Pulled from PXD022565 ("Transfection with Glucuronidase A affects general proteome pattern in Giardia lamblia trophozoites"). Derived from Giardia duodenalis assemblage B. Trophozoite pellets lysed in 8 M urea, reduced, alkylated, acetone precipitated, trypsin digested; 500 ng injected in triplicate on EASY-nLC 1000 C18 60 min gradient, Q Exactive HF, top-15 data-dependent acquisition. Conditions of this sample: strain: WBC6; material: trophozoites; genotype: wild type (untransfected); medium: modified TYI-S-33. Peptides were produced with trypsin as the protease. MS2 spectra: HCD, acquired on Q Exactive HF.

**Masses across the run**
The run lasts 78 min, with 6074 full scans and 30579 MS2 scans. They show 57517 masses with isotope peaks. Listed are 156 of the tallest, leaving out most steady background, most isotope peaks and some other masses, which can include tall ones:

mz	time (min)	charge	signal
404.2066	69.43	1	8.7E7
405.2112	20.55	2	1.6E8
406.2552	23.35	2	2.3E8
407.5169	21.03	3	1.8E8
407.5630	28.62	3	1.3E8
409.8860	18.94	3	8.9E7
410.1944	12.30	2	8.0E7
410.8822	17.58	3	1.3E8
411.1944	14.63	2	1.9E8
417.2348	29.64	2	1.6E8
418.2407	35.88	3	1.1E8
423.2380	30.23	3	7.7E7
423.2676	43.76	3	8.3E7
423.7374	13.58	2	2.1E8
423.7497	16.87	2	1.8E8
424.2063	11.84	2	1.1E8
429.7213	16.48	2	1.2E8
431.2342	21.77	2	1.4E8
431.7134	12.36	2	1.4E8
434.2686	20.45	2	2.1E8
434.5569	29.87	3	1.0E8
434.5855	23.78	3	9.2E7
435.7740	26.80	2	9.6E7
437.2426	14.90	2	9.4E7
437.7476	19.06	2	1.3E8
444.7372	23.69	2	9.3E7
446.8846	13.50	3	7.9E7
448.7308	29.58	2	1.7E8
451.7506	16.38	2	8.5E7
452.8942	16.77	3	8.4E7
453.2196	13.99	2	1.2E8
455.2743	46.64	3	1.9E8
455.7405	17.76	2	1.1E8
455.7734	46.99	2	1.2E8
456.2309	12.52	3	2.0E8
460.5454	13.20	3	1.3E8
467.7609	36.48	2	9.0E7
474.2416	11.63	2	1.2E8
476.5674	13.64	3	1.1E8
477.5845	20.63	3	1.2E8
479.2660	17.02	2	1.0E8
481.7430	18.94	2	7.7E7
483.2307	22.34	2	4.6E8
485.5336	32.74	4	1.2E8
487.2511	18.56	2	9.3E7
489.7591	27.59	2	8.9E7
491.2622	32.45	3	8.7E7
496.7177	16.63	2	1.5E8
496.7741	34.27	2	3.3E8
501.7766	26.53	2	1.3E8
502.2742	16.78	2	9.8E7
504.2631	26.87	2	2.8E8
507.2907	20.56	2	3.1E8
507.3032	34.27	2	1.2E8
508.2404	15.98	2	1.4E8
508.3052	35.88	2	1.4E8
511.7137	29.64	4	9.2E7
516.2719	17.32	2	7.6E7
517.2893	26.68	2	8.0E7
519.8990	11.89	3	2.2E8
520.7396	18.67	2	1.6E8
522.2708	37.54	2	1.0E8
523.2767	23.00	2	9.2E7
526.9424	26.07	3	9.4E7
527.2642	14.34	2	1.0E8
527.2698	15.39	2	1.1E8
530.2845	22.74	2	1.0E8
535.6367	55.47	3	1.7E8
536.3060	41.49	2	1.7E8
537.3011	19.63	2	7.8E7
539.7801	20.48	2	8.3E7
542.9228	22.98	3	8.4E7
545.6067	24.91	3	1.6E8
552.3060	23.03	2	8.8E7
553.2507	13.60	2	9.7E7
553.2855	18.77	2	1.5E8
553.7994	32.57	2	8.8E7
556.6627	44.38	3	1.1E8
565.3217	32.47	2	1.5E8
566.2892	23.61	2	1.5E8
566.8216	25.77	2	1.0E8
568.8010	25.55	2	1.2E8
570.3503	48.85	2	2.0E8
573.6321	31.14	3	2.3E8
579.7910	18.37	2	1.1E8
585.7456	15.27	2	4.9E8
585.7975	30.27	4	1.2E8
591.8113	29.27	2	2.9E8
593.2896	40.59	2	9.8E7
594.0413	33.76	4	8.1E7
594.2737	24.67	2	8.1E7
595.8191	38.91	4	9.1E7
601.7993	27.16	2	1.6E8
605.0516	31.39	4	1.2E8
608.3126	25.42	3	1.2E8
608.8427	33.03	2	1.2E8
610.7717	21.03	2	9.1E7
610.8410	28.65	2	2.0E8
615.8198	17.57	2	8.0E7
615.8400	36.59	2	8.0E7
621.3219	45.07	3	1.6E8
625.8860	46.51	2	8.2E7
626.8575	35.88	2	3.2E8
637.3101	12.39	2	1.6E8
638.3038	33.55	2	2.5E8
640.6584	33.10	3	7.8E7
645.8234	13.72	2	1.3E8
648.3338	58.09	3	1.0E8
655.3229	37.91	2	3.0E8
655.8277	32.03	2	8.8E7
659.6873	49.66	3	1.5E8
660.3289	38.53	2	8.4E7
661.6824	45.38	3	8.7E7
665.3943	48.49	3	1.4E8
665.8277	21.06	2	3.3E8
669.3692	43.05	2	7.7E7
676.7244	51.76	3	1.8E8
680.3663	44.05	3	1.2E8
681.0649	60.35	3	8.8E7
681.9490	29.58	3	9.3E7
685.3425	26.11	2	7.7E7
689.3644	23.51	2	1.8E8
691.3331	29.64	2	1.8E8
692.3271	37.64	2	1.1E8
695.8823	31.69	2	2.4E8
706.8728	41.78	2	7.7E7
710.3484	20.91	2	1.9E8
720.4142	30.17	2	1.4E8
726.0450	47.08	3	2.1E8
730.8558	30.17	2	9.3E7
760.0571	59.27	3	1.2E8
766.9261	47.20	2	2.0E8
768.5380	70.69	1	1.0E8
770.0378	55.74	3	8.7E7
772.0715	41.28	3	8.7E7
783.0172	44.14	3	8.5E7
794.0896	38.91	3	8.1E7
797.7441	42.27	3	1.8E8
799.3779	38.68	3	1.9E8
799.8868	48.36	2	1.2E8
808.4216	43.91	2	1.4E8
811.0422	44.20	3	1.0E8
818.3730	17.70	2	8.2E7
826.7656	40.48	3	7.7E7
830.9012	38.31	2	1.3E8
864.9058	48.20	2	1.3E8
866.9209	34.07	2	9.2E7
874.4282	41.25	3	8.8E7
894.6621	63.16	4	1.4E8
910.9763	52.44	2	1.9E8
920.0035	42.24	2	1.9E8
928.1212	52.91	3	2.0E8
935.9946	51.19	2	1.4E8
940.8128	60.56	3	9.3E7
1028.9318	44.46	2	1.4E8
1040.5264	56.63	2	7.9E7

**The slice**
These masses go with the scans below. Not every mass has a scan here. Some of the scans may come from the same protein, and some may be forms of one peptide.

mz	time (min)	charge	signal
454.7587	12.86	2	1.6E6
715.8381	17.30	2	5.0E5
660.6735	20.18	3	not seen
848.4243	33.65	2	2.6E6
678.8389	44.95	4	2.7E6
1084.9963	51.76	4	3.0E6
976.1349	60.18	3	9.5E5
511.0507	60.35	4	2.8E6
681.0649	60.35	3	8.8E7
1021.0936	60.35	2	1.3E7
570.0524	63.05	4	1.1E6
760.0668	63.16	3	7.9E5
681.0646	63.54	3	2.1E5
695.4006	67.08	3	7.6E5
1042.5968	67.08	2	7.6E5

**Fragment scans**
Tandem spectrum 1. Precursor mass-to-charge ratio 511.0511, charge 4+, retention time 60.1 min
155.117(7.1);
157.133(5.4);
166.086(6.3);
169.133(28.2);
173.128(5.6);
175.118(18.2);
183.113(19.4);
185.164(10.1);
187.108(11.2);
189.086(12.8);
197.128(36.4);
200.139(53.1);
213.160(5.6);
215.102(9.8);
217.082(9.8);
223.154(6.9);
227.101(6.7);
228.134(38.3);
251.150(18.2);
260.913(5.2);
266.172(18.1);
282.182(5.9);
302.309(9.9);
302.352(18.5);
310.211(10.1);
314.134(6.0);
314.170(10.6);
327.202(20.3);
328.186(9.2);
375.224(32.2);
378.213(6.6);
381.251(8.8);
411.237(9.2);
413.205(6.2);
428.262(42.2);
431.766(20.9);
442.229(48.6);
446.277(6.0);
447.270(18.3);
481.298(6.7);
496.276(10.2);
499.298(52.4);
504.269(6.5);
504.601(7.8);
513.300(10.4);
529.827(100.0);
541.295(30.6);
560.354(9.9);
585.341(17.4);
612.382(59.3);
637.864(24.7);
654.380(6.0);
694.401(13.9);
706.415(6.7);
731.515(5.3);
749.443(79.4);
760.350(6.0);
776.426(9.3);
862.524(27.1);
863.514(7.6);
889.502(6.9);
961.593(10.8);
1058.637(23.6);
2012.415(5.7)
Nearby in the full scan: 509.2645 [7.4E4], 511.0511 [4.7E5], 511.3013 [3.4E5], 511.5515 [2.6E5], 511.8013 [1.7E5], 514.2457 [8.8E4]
Peak annotations:
175.12	y1
428.26	y4
499.30	y5
612.38	y6
749.44	y7
375.22	y7++
862.52	y8
431.77	y8++
961.59	y9
481.30	y9++
1058.64	y10
529.83	y10++
637.86	y12++
694.40	y13++
228.13	b2
327.20	b3
442.23	b4
541.30	b5
654.38	b6
411.24	y4-NH3
585.34	y11-H2O++
200.14	a2
513.30	a5
169.13	internal PV-CO
185.16	internal LV-CO
187.11	internal VD-CO
189.09	internal SE-CO
197.13	internal PV
213.16	internal LV
215.10	internal VD
217.08	internal SE
223.15	internal IH-CO
227.10	internal EP
251.15	internal IH
282.18	internal LAP
310.21	internal PVI
314.13	internal SEP
314.17	internal VDV
328.19	internal LVD
413.21	internal SEPV
447.27	internal PVIH
560.35	internal PVIHL
Peptide: NLVDVILSEPVIHLAPGVR (confidence 0.99)

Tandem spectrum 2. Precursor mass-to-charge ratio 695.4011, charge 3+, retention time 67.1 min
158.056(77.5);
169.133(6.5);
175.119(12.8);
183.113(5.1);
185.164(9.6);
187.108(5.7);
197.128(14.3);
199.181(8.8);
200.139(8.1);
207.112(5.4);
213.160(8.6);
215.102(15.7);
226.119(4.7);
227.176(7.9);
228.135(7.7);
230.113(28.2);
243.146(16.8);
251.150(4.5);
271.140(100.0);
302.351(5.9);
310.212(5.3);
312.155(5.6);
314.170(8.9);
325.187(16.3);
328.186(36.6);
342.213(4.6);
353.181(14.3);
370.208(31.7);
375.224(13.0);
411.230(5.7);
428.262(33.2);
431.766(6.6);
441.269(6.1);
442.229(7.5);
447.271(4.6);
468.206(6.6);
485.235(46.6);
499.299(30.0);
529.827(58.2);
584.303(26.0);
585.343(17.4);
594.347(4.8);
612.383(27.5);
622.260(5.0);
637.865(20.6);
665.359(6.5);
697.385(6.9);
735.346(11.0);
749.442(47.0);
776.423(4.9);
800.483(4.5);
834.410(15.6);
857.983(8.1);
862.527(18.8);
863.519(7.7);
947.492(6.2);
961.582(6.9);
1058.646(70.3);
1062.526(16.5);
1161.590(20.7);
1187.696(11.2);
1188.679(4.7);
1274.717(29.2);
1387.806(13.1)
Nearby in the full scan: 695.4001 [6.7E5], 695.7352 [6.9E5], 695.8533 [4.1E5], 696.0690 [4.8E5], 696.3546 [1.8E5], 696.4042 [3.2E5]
Relative to scan 1, the neutral mass is about 43.01 Da heavier. The peaks in common include scan 1's y6, y7, y7++, y8, y8++, y10, y10++ and y12++. Moved by the same mass: scan 1's b2 to 271.14, b3 to 370.21, b4 to 485.24, b5 to 584.30, b6 to 697.39.
Peak annotations:
175.12	y1
428.26	y4
499.30	y5
612.38	y6
749.44	y7
375.22	y7++
862.53	y8
431.77	y8++
1058.65	y10
529.83	y10++
1187.70	y11
594.35	y11++
1274.72	y12
637.87	y12++
1387.81	y13
800.48	y15++
158.06	b1
271.14	b2
370.21	b3
485.24	b4
584.30	b5
697.39	b6
411.23	y4-NH3
585.34	y11-H2O++
353.18	b3-NH3
468.21	b4-NH3
243.15	a2
342.21	a3
169.13	internal PV-CO
185.16	internal LV-CO
187.11	internal VD-CO
197.13	internal PV
199.18	internal IL-CO
213.16	internal LV
215.10	internal VD
226.12	internal APG
227.18	internal IL
251.15	internal IH
310.21	internal PVI
314.17	internal VDV
325.19	internal APGV
328.19	internal LVD
441.27	internal DVIL
447.27	internal PVIH
Peptide: [Carbamyl]-NLVDVILSEPVIHLAPGVR (confidence 0.90)

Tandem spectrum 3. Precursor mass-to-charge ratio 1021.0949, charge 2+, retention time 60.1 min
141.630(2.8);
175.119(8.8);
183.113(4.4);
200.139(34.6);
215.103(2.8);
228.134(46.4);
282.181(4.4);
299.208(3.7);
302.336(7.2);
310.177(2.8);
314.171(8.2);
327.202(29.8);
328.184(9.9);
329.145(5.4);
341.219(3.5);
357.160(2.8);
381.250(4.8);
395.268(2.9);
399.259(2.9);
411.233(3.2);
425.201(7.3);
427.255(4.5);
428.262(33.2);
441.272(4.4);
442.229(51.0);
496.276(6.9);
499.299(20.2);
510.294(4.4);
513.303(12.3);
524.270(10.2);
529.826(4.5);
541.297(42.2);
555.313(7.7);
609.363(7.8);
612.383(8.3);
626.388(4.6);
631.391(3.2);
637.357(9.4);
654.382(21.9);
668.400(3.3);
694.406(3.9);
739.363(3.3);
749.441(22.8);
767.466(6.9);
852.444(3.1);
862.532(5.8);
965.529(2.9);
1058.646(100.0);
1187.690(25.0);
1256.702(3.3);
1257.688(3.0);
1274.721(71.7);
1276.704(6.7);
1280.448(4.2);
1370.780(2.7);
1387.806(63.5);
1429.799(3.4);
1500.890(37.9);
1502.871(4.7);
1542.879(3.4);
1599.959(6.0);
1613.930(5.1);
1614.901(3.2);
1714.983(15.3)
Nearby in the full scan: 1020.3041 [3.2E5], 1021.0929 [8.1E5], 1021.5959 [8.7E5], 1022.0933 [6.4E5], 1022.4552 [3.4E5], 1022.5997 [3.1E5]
The same neutral mass as scan 1, at another charge and at about the same time. Recurring here: that scan's y4, y5, y6, y7, y8, y10, y10++ and y13++.
Peak annotations:
175.12	y1
428.26	y4
499.30	y5
612.38	y6
749.44	y7
862.53	y8
1058.65	y10
529.83	y10++
1187.69	y11
1274.72	y12
1387.81	y13
694.41	y13++
1500.89	y14
1599.96	y15
1714.98	y16
228.13	b2
327.20	b3
442.23	b4
541.30	b5
654.38	b6
767.47	b7
1429.80	b13
1542.88	b14
1613.93	b15
411.23	y4-NH3
1256.70	y12-H2O
1257.69	y12-NH3
1370.78	y13-NH3
310.18	b3-NH3
425.20	b4-NH3
524.27	b5-NH3
637.36	b6-NH3
965.53	b9-H2O
200.14	a2
299.21	a3
513.30	a5
626.39	a6
215.10	internal VD
282.18	internal LAP
314.17	internal VDV
427.26	internal LVDV
441.27	internal DVIL
631.39	internal PVIHLA
Peptide: NLVDVILSEPVIHLAPGVR (confidence 0.99)

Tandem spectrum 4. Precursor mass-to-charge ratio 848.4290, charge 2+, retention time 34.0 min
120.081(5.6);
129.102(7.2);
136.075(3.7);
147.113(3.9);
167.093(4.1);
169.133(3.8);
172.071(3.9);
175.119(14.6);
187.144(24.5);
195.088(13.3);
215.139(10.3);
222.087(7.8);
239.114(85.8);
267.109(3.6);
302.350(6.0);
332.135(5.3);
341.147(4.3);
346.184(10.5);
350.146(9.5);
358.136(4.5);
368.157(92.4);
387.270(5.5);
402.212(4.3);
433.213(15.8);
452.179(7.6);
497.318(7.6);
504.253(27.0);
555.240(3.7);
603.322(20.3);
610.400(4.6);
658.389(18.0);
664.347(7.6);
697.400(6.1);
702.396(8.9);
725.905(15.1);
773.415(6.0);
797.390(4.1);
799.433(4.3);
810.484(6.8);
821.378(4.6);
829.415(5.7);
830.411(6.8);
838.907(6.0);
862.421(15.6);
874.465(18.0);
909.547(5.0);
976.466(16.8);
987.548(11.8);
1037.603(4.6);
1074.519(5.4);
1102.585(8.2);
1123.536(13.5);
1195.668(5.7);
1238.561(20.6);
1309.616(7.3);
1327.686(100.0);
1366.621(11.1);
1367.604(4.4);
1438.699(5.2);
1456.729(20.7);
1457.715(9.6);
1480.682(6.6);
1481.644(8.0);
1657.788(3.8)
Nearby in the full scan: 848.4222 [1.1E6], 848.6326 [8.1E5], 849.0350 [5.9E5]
Peak annotations:
175.12	y1
387.27	y3
658.39	y6
773.42	y7
874.47	y8
987.55	y9
1102.59	y10
1327.69	y12
664.35	y12++
1456.73	y13
797.39	y14++
239.11	b2
368.16	b3
821.38	b7
350.15	b3-H2O
187.14	internal IT-CO
215.14	internal IT
267.11	internal HE
341.15	internal PQD
Peptide: THEPQDITDAAELVR via the M+1 peak (confidence 0.90)

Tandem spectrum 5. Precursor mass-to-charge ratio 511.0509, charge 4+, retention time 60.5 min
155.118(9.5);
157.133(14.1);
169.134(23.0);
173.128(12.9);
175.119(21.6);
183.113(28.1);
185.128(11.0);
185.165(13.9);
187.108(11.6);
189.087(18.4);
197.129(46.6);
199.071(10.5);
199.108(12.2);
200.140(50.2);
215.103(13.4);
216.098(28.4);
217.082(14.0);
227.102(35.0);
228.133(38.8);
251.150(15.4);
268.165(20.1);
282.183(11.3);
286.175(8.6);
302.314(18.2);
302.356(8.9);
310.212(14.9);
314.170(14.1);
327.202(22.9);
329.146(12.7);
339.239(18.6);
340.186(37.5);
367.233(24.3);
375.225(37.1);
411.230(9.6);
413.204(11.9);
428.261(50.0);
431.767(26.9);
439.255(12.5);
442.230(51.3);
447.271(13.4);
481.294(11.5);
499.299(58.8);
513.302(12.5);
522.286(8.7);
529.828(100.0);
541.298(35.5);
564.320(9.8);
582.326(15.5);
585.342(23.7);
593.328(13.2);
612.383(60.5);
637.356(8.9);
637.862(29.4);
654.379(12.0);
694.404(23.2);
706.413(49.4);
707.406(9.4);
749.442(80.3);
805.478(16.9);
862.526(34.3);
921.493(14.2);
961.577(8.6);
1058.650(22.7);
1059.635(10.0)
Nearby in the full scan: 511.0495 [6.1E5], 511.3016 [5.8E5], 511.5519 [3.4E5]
Same neutral mass as scan 3, at another charge and at about the same time. The peaks in common include scan 3's y4, y5, y6, y7, y8, y10, y10++ and y13++.
Peak annotations:
175.12	y1
428.26	y4
499.30	y5
612.38	y6
749.44	y7
375.23	y7++
862.53	y8
431.77	y8++
1058.65	y10
529.83	y10++
637.86	y12++
694.40	y13++
228.13	b2
327.20	b3
442.23	b4
541.30	b5
654.38	b6
411.23	y4-NH3
585.34	y11-H2O++
637.36	b6-NH3
200.14	a2
513.30	a5
157.13	internal LA-CO
169.13	internal PV-CO
185.13	internal LA
187.11	internal VD-CO
189.09	internal SE-CO
197.13	internal PV
199.07	internal SE-H2O
199.11	internal EP-CO
215.10	internal VD
217.08	internal SE
227.10	internal EP
251.15	internal IH
282.18	internal LAP
310.21	internal PVI
314.17	internal VDV
413.20	internal SEPV
439.26	internal EPVI
447.27	internal PVIH
Peptide: NLVDVILSEPVIHLAPGVR (confidence 0.99)

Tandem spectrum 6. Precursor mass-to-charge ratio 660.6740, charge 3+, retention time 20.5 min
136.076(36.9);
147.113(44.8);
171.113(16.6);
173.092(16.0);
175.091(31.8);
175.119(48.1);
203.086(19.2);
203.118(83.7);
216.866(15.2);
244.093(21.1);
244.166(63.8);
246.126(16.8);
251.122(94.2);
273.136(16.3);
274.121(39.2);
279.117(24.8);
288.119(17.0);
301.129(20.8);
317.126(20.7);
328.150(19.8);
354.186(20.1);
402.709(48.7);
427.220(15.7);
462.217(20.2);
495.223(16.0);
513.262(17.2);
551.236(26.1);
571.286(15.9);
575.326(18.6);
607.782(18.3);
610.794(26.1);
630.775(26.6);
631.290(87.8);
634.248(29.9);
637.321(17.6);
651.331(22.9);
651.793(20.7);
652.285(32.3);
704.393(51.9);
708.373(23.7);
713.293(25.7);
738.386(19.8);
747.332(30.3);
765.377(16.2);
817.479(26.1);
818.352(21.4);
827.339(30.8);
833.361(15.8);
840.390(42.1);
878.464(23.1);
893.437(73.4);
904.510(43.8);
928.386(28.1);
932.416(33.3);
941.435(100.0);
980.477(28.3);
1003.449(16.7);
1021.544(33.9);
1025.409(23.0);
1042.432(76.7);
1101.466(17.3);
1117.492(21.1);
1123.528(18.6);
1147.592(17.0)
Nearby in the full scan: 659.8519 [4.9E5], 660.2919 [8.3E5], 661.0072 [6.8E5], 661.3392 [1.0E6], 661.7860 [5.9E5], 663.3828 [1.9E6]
Peak annotations:
147.11	y1
575.33	y5
738.39	y6
980.48	y8
637.32	y11++
513.26	b4
354.19	b6++
402.71	b7++
136.08	immonium Y
Peptide: NNQRPPPPVNQYQSNVK (confidence 0.90)

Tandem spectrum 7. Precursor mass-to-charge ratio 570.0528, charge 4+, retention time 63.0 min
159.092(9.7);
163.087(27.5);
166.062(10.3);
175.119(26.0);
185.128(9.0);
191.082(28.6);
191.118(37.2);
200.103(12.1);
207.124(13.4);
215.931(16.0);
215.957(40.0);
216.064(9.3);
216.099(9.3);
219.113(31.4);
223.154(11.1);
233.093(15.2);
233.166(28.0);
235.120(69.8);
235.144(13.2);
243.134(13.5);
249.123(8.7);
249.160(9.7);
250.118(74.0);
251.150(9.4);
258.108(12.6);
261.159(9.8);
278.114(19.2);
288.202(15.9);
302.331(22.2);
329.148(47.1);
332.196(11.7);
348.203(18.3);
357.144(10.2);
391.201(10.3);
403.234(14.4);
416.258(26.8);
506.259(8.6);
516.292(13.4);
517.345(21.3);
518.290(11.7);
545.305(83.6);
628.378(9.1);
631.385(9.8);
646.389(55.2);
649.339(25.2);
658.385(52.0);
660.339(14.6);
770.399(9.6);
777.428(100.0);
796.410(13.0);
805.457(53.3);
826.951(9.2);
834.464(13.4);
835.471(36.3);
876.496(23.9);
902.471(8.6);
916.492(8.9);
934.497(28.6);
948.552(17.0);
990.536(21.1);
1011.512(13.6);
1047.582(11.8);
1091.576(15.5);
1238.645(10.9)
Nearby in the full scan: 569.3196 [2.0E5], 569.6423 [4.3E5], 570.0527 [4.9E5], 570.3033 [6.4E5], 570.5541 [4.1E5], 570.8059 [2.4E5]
Peak annotations:
517.35	y4
646.39	y5
777.43	y6
876.50	y7
990.54	y8
1091.58	y9
1238.65	y10
770.40	y13++
826.95	y14++
278.11	b2
391.20	b3
628.38	y5-H2O
834.46	b7-NH3
250.12	a2
348.20	internal IPH
Peptide: NYIPHILGMFTNVMETLRK (confidence 0.99)

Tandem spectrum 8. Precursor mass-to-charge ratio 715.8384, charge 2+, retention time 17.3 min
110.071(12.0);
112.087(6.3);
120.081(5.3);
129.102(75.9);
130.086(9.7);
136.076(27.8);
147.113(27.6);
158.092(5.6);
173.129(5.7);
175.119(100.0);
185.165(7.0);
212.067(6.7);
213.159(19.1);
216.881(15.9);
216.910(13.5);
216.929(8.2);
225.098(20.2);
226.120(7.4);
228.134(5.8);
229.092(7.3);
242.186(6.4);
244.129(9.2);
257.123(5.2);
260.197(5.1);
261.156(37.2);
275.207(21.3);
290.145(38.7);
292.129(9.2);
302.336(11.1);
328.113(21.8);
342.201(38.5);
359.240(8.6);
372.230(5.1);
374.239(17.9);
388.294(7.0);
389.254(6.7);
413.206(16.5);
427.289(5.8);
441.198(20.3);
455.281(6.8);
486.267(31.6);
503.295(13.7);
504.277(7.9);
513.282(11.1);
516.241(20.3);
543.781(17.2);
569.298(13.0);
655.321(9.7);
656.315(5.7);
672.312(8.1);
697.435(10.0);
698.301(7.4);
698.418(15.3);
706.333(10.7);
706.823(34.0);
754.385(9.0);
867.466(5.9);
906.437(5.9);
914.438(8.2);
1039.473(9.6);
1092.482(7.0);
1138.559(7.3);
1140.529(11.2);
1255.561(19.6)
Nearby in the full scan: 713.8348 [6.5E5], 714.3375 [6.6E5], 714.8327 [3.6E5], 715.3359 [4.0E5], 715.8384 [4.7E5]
Peak annotations:
175.12	y1
290.15	y2
516.24	y4
486.27	y8++
543.78	y9++
229.09	b2
914.44	b8
1140.53	b10
1255.56	b11
158.09	y1-NH3
655.32	y5-NH3
754.39	y6-NH3
867.47	y7-NH3
212.07	b2-NH3
706.33	precursor-H2O++
706.82	precursor-NH3++
112.09	immonium R-NH3
Peptide: NNDDSLVRPEDR via the M+1 peak (confidence 0.99)

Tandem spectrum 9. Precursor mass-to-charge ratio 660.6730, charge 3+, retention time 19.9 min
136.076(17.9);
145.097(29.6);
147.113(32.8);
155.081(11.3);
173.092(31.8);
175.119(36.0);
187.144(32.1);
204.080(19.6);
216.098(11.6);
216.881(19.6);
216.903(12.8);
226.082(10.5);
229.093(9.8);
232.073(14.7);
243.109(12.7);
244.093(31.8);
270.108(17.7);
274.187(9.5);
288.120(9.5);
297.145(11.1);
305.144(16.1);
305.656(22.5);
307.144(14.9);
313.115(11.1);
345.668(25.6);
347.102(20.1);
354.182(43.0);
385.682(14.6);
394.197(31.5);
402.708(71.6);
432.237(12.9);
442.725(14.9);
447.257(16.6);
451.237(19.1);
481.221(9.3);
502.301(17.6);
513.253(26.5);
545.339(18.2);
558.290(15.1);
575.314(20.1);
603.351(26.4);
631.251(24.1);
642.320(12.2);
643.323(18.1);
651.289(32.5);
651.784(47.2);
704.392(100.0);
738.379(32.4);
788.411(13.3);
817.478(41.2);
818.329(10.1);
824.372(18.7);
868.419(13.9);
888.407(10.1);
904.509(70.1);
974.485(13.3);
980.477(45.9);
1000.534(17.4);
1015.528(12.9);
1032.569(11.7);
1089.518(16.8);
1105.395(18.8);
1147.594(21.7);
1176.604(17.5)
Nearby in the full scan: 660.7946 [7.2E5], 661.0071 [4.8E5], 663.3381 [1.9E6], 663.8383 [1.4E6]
The same precursor as scan 6. Recurring here: that scan's b4, b6++, b7++, y1, y5, y6 and y8.
Peak annotations:
147.11	y1
447.26	y4
575.31	y5
738.38	y6
980.48	y8
1176.60	y10
229.09	b2
513.25	b4
305.66	b5++
354.18	b6++
402.71	b7++
451.24	b8++
1000.53	b9
558.29	y5-NH3
297.15	b5-NH3++
345.67	b6-NH3++
394.20	b7-NH3++
442.73	b8-NH3++
136.08	immonium Y
Peptide: NNQRPPPPVNQYQSNVK (confidence 0.99)
Likely co-fragmented peptide: C[Carbamidomethyl]ADWERPVC[Carbamidomethyl]K (2+, m/z 660.79): b2 232.07, y2 307.14, b3 347.10, y6 788.41, b6 818.33, y7 974.49, y8 1089.52

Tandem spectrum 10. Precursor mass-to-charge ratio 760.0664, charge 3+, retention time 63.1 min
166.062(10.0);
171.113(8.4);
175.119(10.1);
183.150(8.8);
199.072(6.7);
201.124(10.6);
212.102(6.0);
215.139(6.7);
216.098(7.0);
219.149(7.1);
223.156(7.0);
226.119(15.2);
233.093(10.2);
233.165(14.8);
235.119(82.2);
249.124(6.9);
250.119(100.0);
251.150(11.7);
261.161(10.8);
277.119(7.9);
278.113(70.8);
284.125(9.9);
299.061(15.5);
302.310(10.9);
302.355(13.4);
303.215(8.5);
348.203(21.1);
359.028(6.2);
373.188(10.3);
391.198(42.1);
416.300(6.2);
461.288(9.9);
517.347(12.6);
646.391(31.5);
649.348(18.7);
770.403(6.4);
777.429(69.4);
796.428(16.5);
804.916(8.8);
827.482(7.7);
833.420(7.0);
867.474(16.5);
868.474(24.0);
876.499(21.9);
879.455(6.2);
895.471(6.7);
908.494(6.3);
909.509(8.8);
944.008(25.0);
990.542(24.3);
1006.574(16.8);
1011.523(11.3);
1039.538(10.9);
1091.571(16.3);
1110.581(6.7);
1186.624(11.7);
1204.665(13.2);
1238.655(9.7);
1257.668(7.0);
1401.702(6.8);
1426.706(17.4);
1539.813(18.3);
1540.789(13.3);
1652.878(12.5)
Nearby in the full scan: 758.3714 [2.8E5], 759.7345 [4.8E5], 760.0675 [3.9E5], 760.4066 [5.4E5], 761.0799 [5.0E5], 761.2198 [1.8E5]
Peak annotations:
303.22	y2
416.30	y3
517.35	y4
646.39	y5
777.43	y6
876.50	y7
990.54	y8
1091.57	y9
1238.66	y10
1426.71	y12
1539.81	y13
770.40	y13++
1652.88	y14
895.47	y15++
944.01	y16++
278.11	b2
391.20	b3
908.49	b8
1039.54	b9
1186.62	b10
1401.70	b12
373.19	b3-H2O
250.12	a2
171.11	internal LG
215.14	internal TL
216.10	internal TN
223.16	internal HI-CO
235.12	internal PH
249.12	internal FT
251.15	internal HI
348.20	internal IPH
461.29	internal IPHI
649.35	internal PHILGM
Peptide: NYIPHILGMFTNVMETLRK via the M+1 peak (confidence 0.99)

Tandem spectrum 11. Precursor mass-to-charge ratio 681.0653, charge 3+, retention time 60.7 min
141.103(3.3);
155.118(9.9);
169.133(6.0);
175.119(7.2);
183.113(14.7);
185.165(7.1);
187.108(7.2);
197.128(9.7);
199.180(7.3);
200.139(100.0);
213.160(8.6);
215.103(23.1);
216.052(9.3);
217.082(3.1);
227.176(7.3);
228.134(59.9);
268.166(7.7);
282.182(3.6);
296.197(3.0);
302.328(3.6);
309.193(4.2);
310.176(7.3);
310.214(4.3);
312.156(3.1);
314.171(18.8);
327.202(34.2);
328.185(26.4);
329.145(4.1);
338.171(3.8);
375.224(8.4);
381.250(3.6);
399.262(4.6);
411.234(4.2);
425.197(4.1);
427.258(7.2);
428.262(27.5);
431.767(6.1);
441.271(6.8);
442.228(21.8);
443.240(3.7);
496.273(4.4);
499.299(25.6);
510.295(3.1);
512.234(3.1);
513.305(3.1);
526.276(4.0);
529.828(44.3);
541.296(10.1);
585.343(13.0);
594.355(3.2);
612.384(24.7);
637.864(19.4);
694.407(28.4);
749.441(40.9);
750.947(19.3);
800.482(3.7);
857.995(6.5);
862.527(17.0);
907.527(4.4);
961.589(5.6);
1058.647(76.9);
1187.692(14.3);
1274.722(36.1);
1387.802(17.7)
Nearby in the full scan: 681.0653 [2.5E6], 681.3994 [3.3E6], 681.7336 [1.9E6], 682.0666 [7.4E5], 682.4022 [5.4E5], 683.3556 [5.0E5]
The same neutral mass as scan 5, at another charge and at about the same time. The peaks in common include scan 5's y7, y7++, y8, y8++, y10, y10++, y12++ and y13++.
Peak annotations:
175.12	y1
428.26	y4
499.30	y5
612.38	y6
749.44	y7
375.22	y7++
862.53	y8
431.77	y8++
961.59	y9
1058.65	y10
529.83	y10++
1187.69	y11
1274.72	y12
637.86	y12++
1387.80	y13
694.41	y13++
750.95	y14++
800.48	y15++
858.00	y16++
907.53	y17++
228.13	b2
327.20	b3
442.23	b4
541.30	b5
411.23	y4-NH3
585.34	y11-H2O++
309.19	b3-H2O
310.18	b3-NH3
200.14	a2
513.31	a5
169.13	internal PV-CO
185.17	internal LV-CO
187.11	internal VD-CO
197.13	internal PV
199.18	internal IL-CO
213.16	internal LV
215.10	internal VD
217.08	internal SE
227.18	internal IL
282.18	internal LAP
310.21	internal PVI
314.17	internal VDV
328.19	internal LVD
427.26	internal LVDV
441.27	internal DVIL
Peptide: NLVDVILSEPVIHLAPGVR (confidence 0.99)

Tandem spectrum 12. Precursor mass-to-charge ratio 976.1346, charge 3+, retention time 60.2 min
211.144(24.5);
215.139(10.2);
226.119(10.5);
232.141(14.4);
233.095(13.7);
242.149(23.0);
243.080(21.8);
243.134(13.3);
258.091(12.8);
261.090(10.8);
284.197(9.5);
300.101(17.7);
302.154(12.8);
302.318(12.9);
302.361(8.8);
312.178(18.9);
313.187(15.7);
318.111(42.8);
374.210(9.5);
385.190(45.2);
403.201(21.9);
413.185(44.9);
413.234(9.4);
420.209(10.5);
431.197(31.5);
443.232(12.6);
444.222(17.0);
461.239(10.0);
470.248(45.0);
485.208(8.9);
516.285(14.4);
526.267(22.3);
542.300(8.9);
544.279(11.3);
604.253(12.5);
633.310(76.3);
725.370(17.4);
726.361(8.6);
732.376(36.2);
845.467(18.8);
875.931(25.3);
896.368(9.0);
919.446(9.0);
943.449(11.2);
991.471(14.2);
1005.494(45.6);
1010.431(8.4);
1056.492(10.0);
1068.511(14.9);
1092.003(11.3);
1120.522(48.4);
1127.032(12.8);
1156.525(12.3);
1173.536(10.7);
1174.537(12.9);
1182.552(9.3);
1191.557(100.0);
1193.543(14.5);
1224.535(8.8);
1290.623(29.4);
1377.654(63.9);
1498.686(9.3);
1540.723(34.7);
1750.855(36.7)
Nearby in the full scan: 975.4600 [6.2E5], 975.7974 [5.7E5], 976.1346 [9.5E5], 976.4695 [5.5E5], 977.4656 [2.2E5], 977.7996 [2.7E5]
Peak annotations:
312.18	y2
470.25	y4
633.31	y5
732.38	y6
845.47	y7
1005.49	y8
1120.52	y9
1191.56	y10
1290.62	y11
1377.65	y12
1540.72	y13
1750.86	y15
875.93	y15++
919.45	y16++
991.47	y18++
1127.03	y21++
261.09	b2
318.11	b3
431.20	b4
544.28	b5
943.45	b9
1174.54	b12
1173.54	y10-H2O
1182.55	y22-NH3++
243.08	b2-H2O
300.10	b3-H2O
413.19	b4-H2O
526.27	b5-H2O
725.37	b7-H2O
1156.53	b12-H2O
233.10	a2
403.20	a4
516.29	a5
211.14	internal PL
242.15	internal LQ
284.20	internal GLL
302.15	internal MGL
313.19	internal LQA
374.21	internal PLY
461.24	internal SPLY
Peptide: EMGLLQAAESGSPLYSVADC[Carbamidomethyl]LVYGTHR via the M+2 peak (confidence 0.99)

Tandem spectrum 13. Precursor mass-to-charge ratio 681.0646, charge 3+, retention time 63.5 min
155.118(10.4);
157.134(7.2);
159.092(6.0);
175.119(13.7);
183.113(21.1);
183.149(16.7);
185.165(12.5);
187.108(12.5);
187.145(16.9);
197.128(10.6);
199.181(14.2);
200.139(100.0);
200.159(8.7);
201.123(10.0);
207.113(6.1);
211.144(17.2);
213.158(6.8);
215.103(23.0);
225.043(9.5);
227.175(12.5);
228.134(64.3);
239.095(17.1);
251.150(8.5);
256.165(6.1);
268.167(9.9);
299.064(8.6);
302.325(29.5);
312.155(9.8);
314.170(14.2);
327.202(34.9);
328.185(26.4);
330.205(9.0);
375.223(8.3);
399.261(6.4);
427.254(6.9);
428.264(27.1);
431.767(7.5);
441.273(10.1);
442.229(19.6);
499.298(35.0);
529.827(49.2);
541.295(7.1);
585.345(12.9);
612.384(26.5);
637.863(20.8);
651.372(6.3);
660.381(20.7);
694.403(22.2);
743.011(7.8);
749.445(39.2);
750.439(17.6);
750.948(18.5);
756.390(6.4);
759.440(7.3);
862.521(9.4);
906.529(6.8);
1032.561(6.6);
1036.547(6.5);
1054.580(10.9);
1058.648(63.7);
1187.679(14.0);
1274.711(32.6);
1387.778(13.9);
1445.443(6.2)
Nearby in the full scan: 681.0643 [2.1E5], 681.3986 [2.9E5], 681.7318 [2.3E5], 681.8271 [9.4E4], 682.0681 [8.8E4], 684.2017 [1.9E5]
The same precursor as scan 11, but 3 min later. Shared peaks include scan 11's y8++, y10, y10++, y11, y12, y12++, y13++ and y14++.
Peak annotations:
175.12	y1
428.26	y4
499.30	y5
612.38	y6
749.45	y7
375.22	y7++
862.52	y8
431.77	y8++
1058.65	y10
529.83	y10++
1187.68	y11
1274.71	y12
637.86	y12++
694.40	y13++
750.95	y14++
228.13	b2
327.20	b3
442.23	b4
541.30	b5
585.35	y11-H2O++
750.44	b7-NH3
200.14	a2
183.11	internal LS-H2O
185.17	internal LV-CO
187.11	internal VD-CO
197.13	internal PV
199.18	internal IL-CO
201.12	internal LS
213.16	internal LV
215.10	internal VD
227.18	internal IL
251.15	internal IH
314.17	internal VDV
328.19	internal LVD
427.25	internal LVDV
441.27	internal DVIL
Peptide: NLVDVILSEPVIHLAPGVR (confidence 0.99)

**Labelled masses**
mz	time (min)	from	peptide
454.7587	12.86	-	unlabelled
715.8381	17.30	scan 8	NNDDSLVRPEDR via the M+1 peak
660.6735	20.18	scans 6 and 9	NNQRPPPPVNQYQSNVK
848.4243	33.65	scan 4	THEPQDITDAAELVR via the M+1 peak
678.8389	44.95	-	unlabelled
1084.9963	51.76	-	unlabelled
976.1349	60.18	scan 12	EMGLLQAAESGSPLYSVADC[Carbamidomethyl]LVYGTHR via the M+2 peak
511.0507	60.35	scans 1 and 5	NLVDVILSEPVIHLAPGVR
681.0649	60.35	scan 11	NLVDVILSEPVIHLAPGVR
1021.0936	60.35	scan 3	NLVDVILSEPVIHLAPGVR
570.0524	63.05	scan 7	NYIPHILGMFTNVMETLRK
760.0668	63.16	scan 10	NYIPHILGMFTNVMETLRK via the M+1 peak
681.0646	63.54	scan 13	NLVDVILSEPVIHLAPGVR
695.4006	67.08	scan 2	[Carbamyl]-NLVDVILSEPVIHLAPGVR
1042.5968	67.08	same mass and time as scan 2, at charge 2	[Carbamyl]-NLVDVILSEPVIHLAPGVR